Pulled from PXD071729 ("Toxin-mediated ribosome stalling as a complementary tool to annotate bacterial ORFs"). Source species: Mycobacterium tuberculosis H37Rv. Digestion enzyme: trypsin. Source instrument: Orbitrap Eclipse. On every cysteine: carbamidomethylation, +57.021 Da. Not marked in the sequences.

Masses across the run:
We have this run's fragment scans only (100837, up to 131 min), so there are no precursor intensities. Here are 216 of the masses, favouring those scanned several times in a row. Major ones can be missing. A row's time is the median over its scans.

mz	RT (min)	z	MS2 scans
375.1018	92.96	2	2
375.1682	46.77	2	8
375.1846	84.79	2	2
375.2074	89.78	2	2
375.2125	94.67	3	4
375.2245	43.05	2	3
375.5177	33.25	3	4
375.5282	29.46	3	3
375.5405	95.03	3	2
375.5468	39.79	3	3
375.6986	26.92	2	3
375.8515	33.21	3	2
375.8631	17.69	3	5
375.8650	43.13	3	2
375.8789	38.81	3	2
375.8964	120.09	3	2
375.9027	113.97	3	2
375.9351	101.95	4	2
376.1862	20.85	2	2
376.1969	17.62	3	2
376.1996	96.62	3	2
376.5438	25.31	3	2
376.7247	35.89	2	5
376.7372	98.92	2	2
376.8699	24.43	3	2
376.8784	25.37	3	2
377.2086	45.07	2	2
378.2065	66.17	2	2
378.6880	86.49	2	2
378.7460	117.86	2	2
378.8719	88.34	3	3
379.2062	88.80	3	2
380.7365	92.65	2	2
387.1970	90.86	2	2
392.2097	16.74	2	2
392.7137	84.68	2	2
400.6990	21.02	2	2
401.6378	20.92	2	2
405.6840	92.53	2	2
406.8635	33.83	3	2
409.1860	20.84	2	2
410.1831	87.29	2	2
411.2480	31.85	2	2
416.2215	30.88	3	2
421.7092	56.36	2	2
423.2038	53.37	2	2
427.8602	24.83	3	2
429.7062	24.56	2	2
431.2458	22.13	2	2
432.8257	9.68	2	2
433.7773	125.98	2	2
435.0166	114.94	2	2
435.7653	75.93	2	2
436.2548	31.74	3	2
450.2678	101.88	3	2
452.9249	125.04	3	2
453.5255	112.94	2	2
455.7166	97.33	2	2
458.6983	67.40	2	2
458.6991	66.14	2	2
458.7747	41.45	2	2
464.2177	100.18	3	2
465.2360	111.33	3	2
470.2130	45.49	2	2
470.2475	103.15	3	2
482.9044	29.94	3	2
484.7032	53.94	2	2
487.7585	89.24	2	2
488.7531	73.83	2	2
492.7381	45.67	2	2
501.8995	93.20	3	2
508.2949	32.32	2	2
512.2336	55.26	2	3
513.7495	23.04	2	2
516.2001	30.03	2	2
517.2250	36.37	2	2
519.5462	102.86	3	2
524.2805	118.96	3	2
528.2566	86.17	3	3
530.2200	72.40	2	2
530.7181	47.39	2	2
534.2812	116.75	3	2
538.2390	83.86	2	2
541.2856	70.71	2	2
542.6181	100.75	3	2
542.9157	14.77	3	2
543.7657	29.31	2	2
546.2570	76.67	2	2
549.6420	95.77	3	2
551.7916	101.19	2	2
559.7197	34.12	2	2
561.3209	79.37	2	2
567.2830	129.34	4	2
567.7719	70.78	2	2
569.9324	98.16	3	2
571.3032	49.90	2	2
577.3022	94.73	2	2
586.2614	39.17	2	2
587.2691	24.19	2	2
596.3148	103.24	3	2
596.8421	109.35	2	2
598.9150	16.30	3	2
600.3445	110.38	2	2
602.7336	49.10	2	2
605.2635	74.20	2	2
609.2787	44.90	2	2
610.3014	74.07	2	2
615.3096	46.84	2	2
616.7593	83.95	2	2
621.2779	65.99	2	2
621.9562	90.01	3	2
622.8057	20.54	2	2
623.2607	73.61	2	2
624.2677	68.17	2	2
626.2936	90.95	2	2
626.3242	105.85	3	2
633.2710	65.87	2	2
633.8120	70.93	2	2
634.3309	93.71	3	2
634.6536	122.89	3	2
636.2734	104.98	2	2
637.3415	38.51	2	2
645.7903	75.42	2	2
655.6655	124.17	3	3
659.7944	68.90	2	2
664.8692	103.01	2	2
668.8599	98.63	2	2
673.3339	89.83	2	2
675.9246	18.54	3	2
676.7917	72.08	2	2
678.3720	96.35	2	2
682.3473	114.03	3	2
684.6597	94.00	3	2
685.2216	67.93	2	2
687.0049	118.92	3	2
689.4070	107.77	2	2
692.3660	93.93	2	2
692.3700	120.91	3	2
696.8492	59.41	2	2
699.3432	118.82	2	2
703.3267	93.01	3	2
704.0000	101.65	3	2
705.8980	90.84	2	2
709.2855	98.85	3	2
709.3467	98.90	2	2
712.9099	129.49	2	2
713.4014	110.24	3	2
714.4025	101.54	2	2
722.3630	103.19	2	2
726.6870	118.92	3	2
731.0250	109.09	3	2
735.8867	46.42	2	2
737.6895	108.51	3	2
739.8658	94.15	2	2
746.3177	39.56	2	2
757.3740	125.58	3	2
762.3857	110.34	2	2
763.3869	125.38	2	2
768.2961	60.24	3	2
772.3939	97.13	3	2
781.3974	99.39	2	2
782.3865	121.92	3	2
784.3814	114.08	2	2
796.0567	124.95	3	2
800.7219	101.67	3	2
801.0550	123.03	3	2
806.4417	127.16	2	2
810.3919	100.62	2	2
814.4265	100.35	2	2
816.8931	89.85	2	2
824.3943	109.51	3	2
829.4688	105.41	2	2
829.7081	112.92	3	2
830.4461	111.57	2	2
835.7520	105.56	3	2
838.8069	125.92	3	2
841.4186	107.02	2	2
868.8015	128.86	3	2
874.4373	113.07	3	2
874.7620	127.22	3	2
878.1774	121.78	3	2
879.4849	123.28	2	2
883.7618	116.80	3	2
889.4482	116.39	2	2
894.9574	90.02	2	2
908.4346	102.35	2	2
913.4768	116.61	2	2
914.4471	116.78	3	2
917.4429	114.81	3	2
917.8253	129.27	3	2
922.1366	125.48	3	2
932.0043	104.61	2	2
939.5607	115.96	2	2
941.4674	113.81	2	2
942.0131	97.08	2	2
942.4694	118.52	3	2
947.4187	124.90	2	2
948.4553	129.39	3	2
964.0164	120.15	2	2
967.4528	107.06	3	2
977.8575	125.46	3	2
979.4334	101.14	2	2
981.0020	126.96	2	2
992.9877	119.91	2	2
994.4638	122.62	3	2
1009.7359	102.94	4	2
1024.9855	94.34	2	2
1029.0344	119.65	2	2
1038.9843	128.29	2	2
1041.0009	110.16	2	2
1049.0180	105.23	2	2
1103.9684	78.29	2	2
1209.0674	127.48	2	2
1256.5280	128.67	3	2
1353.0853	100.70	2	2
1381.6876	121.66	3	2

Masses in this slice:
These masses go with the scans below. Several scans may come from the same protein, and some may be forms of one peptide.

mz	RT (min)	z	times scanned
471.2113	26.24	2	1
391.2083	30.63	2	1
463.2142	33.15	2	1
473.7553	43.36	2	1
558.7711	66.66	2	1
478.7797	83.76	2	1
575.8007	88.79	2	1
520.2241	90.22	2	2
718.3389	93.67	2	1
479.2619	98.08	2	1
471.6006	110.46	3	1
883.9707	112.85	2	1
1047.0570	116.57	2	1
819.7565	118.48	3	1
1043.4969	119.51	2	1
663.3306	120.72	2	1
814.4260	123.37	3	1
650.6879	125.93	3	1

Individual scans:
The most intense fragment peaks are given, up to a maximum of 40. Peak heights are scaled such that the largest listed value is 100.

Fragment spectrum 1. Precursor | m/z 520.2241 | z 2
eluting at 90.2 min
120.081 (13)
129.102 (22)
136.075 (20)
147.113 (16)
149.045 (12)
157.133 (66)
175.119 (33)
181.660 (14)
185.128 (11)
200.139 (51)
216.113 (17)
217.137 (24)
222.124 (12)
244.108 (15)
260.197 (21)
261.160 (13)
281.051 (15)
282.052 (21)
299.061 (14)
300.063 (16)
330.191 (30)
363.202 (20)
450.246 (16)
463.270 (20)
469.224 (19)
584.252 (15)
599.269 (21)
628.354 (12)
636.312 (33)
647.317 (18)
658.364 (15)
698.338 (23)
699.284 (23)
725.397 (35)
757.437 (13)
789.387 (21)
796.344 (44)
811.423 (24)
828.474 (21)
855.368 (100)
Top hit: GWCGEAGFR
Confidence: very strong
Peaks accounted for: F immonium = 120.08; y1 = 175.12; a2 = 216.11; b2 = 244.11; y4 = 450.25; y6 = 636.31; y7 = 796.34

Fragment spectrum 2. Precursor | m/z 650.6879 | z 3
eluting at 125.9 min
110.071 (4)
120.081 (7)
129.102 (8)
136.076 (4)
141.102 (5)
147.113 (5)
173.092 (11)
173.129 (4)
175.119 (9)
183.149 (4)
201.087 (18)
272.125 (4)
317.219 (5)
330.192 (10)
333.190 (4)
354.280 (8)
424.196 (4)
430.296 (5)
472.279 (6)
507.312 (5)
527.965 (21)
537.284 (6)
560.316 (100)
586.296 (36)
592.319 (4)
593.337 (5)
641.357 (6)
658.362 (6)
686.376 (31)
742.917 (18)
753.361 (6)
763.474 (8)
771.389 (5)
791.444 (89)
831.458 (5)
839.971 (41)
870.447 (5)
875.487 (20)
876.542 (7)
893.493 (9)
Top hit: AEAPPLGELEAIRPYPAR
Confidence: strong
Peaks accounted for: Y immonium = 136.08; a2 = 173.09; y1 = 175.12; b2 = 201.09; b3 = 272.13; y8^2 = 472.28; y15^3 = 560.32; y5-NH3 = 586.30; y10^2 = 593.34; y12^2 = 686.38; y13^2 = 742.92; y14^2 = 791.44; y15-NH3^2 = 831.46; y15^2 = 839.97; y16^2 = 875.49

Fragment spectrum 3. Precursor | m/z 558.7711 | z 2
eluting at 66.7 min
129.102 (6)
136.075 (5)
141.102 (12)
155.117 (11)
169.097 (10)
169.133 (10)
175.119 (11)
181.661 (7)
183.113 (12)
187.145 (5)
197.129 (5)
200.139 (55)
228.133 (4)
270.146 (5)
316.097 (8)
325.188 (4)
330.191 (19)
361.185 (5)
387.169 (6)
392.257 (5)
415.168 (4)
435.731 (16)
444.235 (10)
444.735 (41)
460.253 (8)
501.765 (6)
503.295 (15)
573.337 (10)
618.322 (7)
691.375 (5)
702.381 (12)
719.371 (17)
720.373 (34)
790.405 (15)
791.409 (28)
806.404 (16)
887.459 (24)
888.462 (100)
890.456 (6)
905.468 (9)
Top hit: [-17.0265]-QM[+15.9949]GVELVEGR
Confidence: strong
Peaks accounted for: y1 = 175.12; b3 = 316.10; y3 = 361.19; a4 = 387.17; b4 = 415.17; y4 = 460.25; y5 = 573.34; y6 = 702.38

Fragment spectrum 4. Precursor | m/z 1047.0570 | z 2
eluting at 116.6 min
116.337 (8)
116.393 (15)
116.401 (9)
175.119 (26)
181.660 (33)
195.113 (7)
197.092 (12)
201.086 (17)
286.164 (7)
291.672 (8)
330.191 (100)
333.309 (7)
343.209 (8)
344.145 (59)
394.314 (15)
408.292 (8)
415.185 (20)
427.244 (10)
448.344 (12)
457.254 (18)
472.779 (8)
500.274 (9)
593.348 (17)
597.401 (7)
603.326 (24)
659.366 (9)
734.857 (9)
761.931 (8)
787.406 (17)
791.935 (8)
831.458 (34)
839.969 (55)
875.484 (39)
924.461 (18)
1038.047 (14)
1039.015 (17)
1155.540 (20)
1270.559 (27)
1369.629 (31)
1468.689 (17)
Relative to scan 2, this peptide measures about 143.06 Da heavier. The peaks in common include scan 2's y1, y10^2, y15^2 and y16^2. Moved by the same mass: that scan's b2 to 344.15 (b3 here), b3 to 415.19 (b4 here).
Top hit: [+42.0106]-TAEAPPLGELEAIRPYPAR
Confidence: strong
Peaks accounted for: y1 = 175.12; b2-H2O = 197.09; y3 = 343.21; b3 = 344.15; b4 = 415.19; y10^2 = 593.35; y5 = 603.33; y15-NH3^2 = 831.46; y15^2 = 839.97; y16^2 = 875.48; prec-H2O^2 = 1038.05
Another precursor seems to contribute: LDDLAVVVDCAHGAASSAAPR (2+), giving y9 = 787.41; y10 = 924.46; y12 = 1155.54; y13 = 1270.56; y14 = 1369.63; y15 = 1468.69

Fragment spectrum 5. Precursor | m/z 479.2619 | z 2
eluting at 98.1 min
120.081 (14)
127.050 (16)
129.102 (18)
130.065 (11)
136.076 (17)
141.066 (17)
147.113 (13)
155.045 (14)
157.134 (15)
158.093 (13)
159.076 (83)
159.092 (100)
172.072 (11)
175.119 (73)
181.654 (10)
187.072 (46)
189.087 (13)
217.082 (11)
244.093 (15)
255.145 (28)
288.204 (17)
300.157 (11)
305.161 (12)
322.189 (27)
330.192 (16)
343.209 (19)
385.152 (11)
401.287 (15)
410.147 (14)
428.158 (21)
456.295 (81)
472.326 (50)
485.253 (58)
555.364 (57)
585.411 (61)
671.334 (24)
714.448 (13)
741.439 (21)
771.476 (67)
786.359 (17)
Top hit: DTWVLAPR
Confidence: very strong
Peaks accounted for: y1-NH3 = 158.09; W immonium = 159.09; y1 = 175.12; a2 = 189.09; b2 = 217.08; y2-NH3 = 255.15; y3 = 343.21; b3-H2O = 385.15; y4 = 456.30; y5 = 555.36; y6 = 741.44
Another precursor seems to contribute: DAGELALLR (2+), giving b2 = 187.07; b3 = 244.09; y2 = 288.20; y3 = 401.29; y4 = 472.33; y5 = 585.41; y6 = 714.45; y7 = 771.48

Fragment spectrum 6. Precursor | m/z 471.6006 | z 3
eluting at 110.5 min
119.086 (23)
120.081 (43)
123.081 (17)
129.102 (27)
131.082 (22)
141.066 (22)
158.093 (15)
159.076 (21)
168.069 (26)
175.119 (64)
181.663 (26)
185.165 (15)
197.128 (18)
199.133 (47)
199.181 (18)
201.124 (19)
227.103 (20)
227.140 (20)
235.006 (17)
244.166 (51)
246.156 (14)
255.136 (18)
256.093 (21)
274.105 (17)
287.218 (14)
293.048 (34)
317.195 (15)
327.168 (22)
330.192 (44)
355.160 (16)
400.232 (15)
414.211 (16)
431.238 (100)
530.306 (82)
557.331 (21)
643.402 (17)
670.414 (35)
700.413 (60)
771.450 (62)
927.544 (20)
Top hit: ADSVLGVAGLVNAAR
Confidence: very strong
Peaks accounted for: y1-NH3 = 158.09; a2 = 159.08; y1 = 175.12; y2 = 246.16; b3-H2O = 256.09; b3 = 274.11; y3 = 317.20; b4-H2O = 355.16; y4-NH3 = 414.21; y4 = 431.24; y5 = 530.31; y7 = 700.41; y8 = 771.45; y10 = 927.54

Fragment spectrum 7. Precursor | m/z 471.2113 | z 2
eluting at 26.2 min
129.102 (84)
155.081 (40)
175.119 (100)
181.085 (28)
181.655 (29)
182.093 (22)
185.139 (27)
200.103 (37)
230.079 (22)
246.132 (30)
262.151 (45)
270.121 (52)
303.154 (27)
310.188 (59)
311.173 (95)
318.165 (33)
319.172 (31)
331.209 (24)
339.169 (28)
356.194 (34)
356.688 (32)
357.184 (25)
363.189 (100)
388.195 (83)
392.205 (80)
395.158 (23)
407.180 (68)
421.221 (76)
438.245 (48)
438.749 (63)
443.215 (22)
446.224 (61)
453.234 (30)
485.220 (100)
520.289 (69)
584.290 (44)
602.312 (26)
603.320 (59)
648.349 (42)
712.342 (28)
Top hit: DNQVYM[+15.9949]R
Confidence: very strong
Peaks accounted for: y1 = 175.12; b2 = 230.08; y3-CH4SO = 421.22; y3 = 485.22; y4-CH4SO = 520.29; y4 = 584.29; y5-CH4SO = 648.35; y5 = 712.34

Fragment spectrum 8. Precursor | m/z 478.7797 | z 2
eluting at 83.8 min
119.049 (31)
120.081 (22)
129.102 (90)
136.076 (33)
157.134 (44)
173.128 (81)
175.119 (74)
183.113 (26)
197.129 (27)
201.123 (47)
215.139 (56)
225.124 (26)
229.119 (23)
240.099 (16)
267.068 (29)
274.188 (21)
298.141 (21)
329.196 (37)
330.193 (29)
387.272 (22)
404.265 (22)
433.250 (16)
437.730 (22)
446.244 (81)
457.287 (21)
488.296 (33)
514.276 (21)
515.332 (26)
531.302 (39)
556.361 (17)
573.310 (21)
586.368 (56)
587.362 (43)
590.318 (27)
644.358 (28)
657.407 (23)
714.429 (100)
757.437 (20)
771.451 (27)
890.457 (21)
Top hit: ELGAAQIVR
Confidence: very strong
Peaks accounted for: y1 = 175.12; a2 = 215.14; b2-H2O = 225.12; y2 = 274.19; y3 = 387.27; y4 = 515.33; y5 = 586.37; y6 = 657.41; y7 = 714.43

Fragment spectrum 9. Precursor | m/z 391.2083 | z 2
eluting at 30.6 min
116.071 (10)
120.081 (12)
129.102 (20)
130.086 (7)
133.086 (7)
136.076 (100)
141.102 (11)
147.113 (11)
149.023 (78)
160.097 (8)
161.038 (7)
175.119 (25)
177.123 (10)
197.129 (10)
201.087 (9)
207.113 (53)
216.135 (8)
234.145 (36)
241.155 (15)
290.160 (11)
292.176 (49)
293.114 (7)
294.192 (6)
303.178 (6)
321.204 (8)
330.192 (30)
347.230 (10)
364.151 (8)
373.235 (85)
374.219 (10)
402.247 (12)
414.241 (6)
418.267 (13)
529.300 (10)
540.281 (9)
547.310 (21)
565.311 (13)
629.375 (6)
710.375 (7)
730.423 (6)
Top hit: AYEALSK
Confidence: very strong
Peaks accounted for: y1-H2O = 129.10; y1-NH3 = 130.09; Y immonium = 136.08; y1 = 147.11; a2 = 207.11; y2-H2O = 216.14; y2 = 234.15; y3 = 347.23; b3 = 364.15; y4 = 418.27; y5-H2O = 529.30; y5 = 547.31; y6 = 710.38

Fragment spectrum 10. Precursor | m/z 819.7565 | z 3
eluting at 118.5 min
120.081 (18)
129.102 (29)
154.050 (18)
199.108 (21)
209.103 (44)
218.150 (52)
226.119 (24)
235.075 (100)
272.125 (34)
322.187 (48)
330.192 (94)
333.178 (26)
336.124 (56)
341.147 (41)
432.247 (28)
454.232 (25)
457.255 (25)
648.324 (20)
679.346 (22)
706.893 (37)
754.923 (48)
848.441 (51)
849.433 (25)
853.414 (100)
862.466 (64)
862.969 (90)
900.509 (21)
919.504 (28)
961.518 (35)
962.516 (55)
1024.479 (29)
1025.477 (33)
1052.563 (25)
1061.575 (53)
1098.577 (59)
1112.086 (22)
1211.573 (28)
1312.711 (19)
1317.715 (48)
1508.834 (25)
Top hit: SM[+15.9949]TPTSLGGTPVTIHLTVTDVDAK
Confidence: very strong
Peaks accounted for: y1-H2O = 129.10; internal TP = 199.11; y2 = 218.15; b2 = 235.08; b3-CH4SO = 272.13; y3 = 333.18; b3 = 336.12; y4 = 432.25; y6 = 648.32; y14^2 = 754.92; y8 = 848.44; y17^2 = 862.47; y17^2 M+1 = 862.97; y9 = 961.52; y19^2 = 962.52; y21-H2O^2 = 1052.56; y21^2 = 1061.58; y10 = 1098.58; y22^2 = 1112.09; y12 = 1312.71; y14 = 1508.83

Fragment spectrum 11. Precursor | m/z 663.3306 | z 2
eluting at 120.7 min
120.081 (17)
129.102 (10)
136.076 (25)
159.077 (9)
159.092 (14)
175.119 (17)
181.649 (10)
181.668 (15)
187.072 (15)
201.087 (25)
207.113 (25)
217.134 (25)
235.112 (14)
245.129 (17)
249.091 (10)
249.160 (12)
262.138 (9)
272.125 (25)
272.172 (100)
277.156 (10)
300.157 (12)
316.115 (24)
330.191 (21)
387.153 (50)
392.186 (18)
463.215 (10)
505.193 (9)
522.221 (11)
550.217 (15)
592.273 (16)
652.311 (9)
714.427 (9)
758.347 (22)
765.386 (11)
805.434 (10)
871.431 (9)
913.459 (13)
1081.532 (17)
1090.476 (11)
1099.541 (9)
Top hit: PFFEALYADPR
Confidence: very strong
Peaks accounted for: F immonium = 120.08; Y immonium = 136.08; y1 = 175.12; a2 = 217.13; b2 = 245.13; y2 = 272.17; b5 = 592.27; y9 = 1081.53

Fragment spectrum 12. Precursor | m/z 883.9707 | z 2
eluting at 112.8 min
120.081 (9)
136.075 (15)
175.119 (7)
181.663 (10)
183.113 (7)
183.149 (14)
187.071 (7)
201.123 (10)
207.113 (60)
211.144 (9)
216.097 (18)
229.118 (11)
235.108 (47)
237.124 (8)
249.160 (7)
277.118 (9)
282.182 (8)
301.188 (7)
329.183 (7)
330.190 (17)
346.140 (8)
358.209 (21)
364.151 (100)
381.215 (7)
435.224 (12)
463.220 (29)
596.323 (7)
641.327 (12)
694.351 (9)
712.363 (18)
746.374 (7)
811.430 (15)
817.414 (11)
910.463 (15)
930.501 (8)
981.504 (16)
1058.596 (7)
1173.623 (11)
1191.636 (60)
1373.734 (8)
Top hit: SFEVIPLAGGSSAAVAYK
Confidence: strong
Peaks accounted for: F immonium = 120.08; Y immonium = 136.08; internal IP-CO = 183.15; internal EV-CO = 201.12; a2 = 207.11; internal IP = 211.14; internal EV = 229.12; b2 = 235.11; internal FE = 277.12; internal PLA = 282.18; b3-H2O = 346.14; b3 = 364.15; y3 = 381.22; a4 = 435.22; b4 = 463.22; y13^2 = 596.32; y10 = 910.46; y11 = 981.50; y13-H2O = 1173.62; y13 = 1191.64
Another precursor seems to contribute: TNIYLDEEQTASLDKLAAQEGVSR (3+), giving y1 = 175.12; b2 = 216.10; b3 = 329.18; y8 = 817.41; y9 = 930.50; y10 = 1058.60; y13 = 1373.73

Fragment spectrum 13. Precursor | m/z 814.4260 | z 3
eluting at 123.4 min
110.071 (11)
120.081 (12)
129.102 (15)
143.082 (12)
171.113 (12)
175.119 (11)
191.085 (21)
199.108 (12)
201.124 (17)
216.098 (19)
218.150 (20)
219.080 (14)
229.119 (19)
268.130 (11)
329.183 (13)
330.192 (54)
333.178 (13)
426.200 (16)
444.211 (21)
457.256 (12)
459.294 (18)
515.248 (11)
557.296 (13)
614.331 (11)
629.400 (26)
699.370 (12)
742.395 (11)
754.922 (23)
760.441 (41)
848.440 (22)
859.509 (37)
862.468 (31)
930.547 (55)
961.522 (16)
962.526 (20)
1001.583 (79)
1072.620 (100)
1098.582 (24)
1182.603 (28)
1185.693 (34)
Relative to scan 10, the neutral mass is about 15.99 Da lighter. The peaks in common include that scan's y2, y3, y8, y9, y10, y14^2, y17^2 and y19^2. Shifted by that mass: scan 10's b2 to 219.08.
Top hit: SMTPTSLGGTPVTIHLTVTDVDAK
Confidence: strong
Peaks accounted for: H immonium = 110.07; y1-H2O = 129.10; a2 = 191.09; y2-NH3 = 201.12; internal GGT = 216.10; y2 = 218.15; b2 = 219.08; internal LGGT = 329.18; y3 = 333.18; y14^2 = 754.92; y8 = 848.44; y17^2 = 862.47; y9 = 961.52; y19^2 = 962.53; y10 = 1098.58
Another precursor seems to contribute: LDSQLAAAVMGIQAIK (2+), giving b2 = 229.12; b4 = 444.21; y4 = 459.29; b5 = 557.30; y6 = 629.40; b7 = 699.37; y7 = 760.44; y8 = 859.51; y9 = 930.55; y10 = 1001.58; y11 = 1072.62

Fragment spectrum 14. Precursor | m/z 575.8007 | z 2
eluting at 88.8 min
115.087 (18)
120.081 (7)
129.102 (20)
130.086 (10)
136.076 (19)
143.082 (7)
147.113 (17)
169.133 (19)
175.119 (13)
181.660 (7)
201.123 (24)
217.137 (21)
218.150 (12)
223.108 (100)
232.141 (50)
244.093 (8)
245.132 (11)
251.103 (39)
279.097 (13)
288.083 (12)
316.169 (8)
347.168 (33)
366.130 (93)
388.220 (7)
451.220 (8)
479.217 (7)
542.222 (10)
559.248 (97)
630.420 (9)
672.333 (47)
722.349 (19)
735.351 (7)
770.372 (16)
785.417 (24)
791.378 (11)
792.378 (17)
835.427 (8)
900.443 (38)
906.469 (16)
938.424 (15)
Top hit: IMAIGGGYGPSK
Confidence: strong
Peaks accounted for: y1-H2O = 129.10; y1-NH3 = 130.09; Y immonium = 136.08; y1 = 147.11; a2 = 217.14; b2 = 245.13; b3 = 316.17; y4 = 388.22; y8 = 722.35; y9 = 835.43; y10 = 906.47
Another precursor seems to contribute: SYDILPDDGR (2+), giving y1 = 175.12; y2 = 232.14; b2 = 251.10; y3 = 347.17; b3 = 366.13; b4 = 479.22; y5 = 559.25; y6 = 672.33; y7 = 785.42; y8 = 900.44

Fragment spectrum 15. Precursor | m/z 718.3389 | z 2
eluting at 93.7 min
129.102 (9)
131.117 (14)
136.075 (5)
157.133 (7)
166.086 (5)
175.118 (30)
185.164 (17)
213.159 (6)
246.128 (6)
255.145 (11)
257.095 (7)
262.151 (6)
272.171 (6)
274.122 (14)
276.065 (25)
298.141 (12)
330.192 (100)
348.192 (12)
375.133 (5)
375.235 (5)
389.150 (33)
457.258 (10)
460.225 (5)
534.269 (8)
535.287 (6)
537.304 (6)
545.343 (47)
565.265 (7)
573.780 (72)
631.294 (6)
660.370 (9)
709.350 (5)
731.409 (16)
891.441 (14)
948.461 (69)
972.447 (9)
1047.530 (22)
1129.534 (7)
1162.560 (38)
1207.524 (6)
Top hit: LCDVGCADGLLSR
Confidence: very strong
Peaks accounted for: y1 = 175.12; a2 = 246.13; y2 = 262.15; b2 = 274.12; internal CD = 276.07; internal CDV = 375.13; y3 = 375.24; b3 = 389.15; y5 = 545.34; y6 = 660.37; y7 = 731.41; y8 = 891.44; y9 = 948.46; y10 = 1047.53; y11 = 1162.56

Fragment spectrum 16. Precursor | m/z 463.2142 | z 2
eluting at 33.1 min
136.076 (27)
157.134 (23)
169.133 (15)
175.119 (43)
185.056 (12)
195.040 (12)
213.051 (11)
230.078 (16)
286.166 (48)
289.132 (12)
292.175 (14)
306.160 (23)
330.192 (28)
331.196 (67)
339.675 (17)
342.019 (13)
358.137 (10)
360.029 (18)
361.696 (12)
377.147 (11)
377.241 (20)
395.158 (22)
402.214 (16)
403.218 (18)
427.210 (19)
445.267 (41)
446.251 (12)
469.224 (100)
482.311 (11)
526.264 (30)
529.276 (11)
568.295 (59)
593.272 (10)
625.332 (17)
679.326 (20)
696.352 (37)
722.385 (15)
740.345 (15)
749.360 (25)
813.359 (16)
Relative to scan 7, this peptide measures about 15.99 Da lighter. Shared peaks include that scan's b2 and y1. Shifted by that mass: that scan's y3 to 469.22, y4 to 568.30, y5 to 696.35.
Top hit: DNQVYMR
Confidence: very strong
Peaks accounted for: Y immonium = 136.08; y1 = 175.12; b2-NH3 = 213.05; b2 = 230.08; y2-NH3 = 289.13; y2 = 306.16; b3 = 358.14; y3 = 469.22; y4 = 568.30; y5-NH3 = 679.33; y5 = 696.35

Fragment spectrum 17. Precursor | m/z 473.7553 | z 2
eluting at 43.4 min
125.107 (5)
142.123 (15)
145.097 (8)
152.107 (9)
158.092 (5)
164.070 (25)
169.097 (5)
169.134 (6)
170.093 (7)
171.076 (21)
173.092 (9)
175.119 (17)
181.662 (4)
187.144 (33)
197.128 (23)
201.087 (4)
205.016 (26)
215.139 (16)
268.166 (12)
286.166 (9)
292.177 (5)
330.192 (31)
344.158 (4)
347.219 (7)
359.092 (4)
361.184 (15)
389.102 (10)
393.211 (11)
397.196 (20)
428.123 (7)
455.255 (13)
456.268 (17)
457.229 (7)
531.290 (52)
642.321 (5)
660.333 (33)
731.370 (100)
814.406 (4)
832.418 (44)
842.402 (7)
Top hit: LTAEGLGER at M+1
Confidence: very strong
Peaks accounted for: internal TA-CO = 145.10; y1-NH3 = 158.09; internal TA = 173.09; y1 = 175.12; a2 = 187.14; b2-H2O = 197.13; internal AE = 201.09; b2 = 215.14; b3-H2O = 268.17; y3-NH3 = 344.16; y3 = 361.18; y5 = 531.29; y6-H2O = 642.32; y6 = 660.33; y7 = 731.37; y8-H2O = 814.41; y8 = 832.42

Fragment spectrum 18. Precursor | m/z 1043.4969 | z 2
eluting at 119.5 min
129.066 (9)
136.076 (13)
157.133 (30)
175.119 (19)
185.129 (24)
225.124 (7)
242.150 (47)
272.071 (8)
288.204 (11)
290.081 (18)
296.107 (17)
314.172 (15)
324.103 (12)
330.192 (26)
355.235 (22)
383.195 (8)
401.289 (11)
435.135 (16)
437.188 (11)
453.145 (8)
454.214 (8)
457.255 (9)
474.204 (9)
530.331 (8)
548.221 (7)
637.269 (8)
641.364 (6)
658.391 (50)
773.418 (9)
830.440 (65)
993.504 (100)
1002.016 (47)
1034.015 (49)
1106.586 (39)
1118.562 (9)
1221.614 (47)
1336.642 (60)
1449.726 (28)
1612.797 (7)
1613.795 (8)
Top hit: ALECYLDDIYGDQEILR
Confidence: very strong
Peaks accounted for: Y immonium = 136.08; a2 = 157.13; y1 = 175.12; b2 = 185.13; internal EC-H2O = 272.07; y2 = 288.20; internal EC = 290.08; internal CY-CO = 296.11; b3 = 314.17; internal CY = 324.10; y3 = 401.29; internal ECY-H2O = 435.14; internal CYL = 437.19; internal ECY = 453.15; b4 = 474.20; y4 = 530.33; b5 = 637.27; y5-NH3 = 641.36; y5 = 658.39; y6 = 773.42; y7 = 830.44; y8 = 993.50; y9 = 1106.59; y10 = 1221.61; y11 = 1336.64; y12 = 1449.73; y13 = 1612.80; y13 M+1 = 1613.80

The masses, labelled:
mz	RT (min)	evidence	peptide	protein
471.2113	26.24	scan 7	DNQVYM[+15.9949]R	Rv2411c
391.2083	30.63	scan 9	AYEALSK	tcmO
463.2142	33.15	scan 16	DNQVYMR	Rv2411c
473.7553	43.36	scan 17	LTAEGLGER at M+1	tcmO
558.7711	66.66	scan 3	[-17.0265]-QM[+15.9949]GVELVEGR	Rv2411c
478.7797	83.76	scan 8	ELGAAQIVR	Rv2411c
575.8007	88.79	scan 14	IMAIGGGYGPSK	tcmO
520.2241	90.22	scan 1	GWCGEAGFR	tcmO
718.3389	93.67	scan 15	LCDVGCADGLLSR	tcmO
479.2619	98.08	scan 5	DTWVLAPR	Rv2411c
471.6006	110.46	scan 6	ADSVLGVAGLVNAAR	Rv2411c
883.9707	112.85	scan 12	SFEVIPLAGGSSAAVAYK	tcmO
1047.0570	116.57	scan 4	[+42.0106]-TAEAPPLGELEAIRPYPAR	ctaD
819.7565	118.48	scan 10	SM[+15.9949]TPTSLGGTPVTIHLTVTDVDAK	Rv0887c
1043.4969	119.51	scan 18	ALECYLDDIYGDQEILR	Rv2411c
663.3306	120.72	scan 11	PFFEALYADPR	tcmO
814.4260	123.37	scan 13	SMTPTSLGGTPVTIHLTVTDVDAK	Rv0887c
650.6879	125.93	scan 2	AEAPPLGELEAIRPYPAR	ctaD

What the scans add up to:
- Scans 1, 9, 11, 12, 14, 15 and 17: 7 peptides of Tetracenpmycin polyketide synthesis 8-o-methyltransferase (tcmO, A0A654ZTH5). These scans cover residues 9-20, 134-144, 176-188, 215-223, 263-269 and 314-340 of its 340 residues.
- Scans 2 and 4: 2 peptides of Probable cytochrome c oxidase subunit 1 (ctaD, P9WP71). These scans cover residues 2-20 of its 573 residues.
- Scans 3, 5, 6, 7, 8, 16 and 18: 6 peptides of Uncharacterized protein Rv2411c (Rv2411c, P9WLA9). These scans cover residues 121-137, 266-275, 281-287, 314-328, 494-501 and 508-516 of its 551 residues.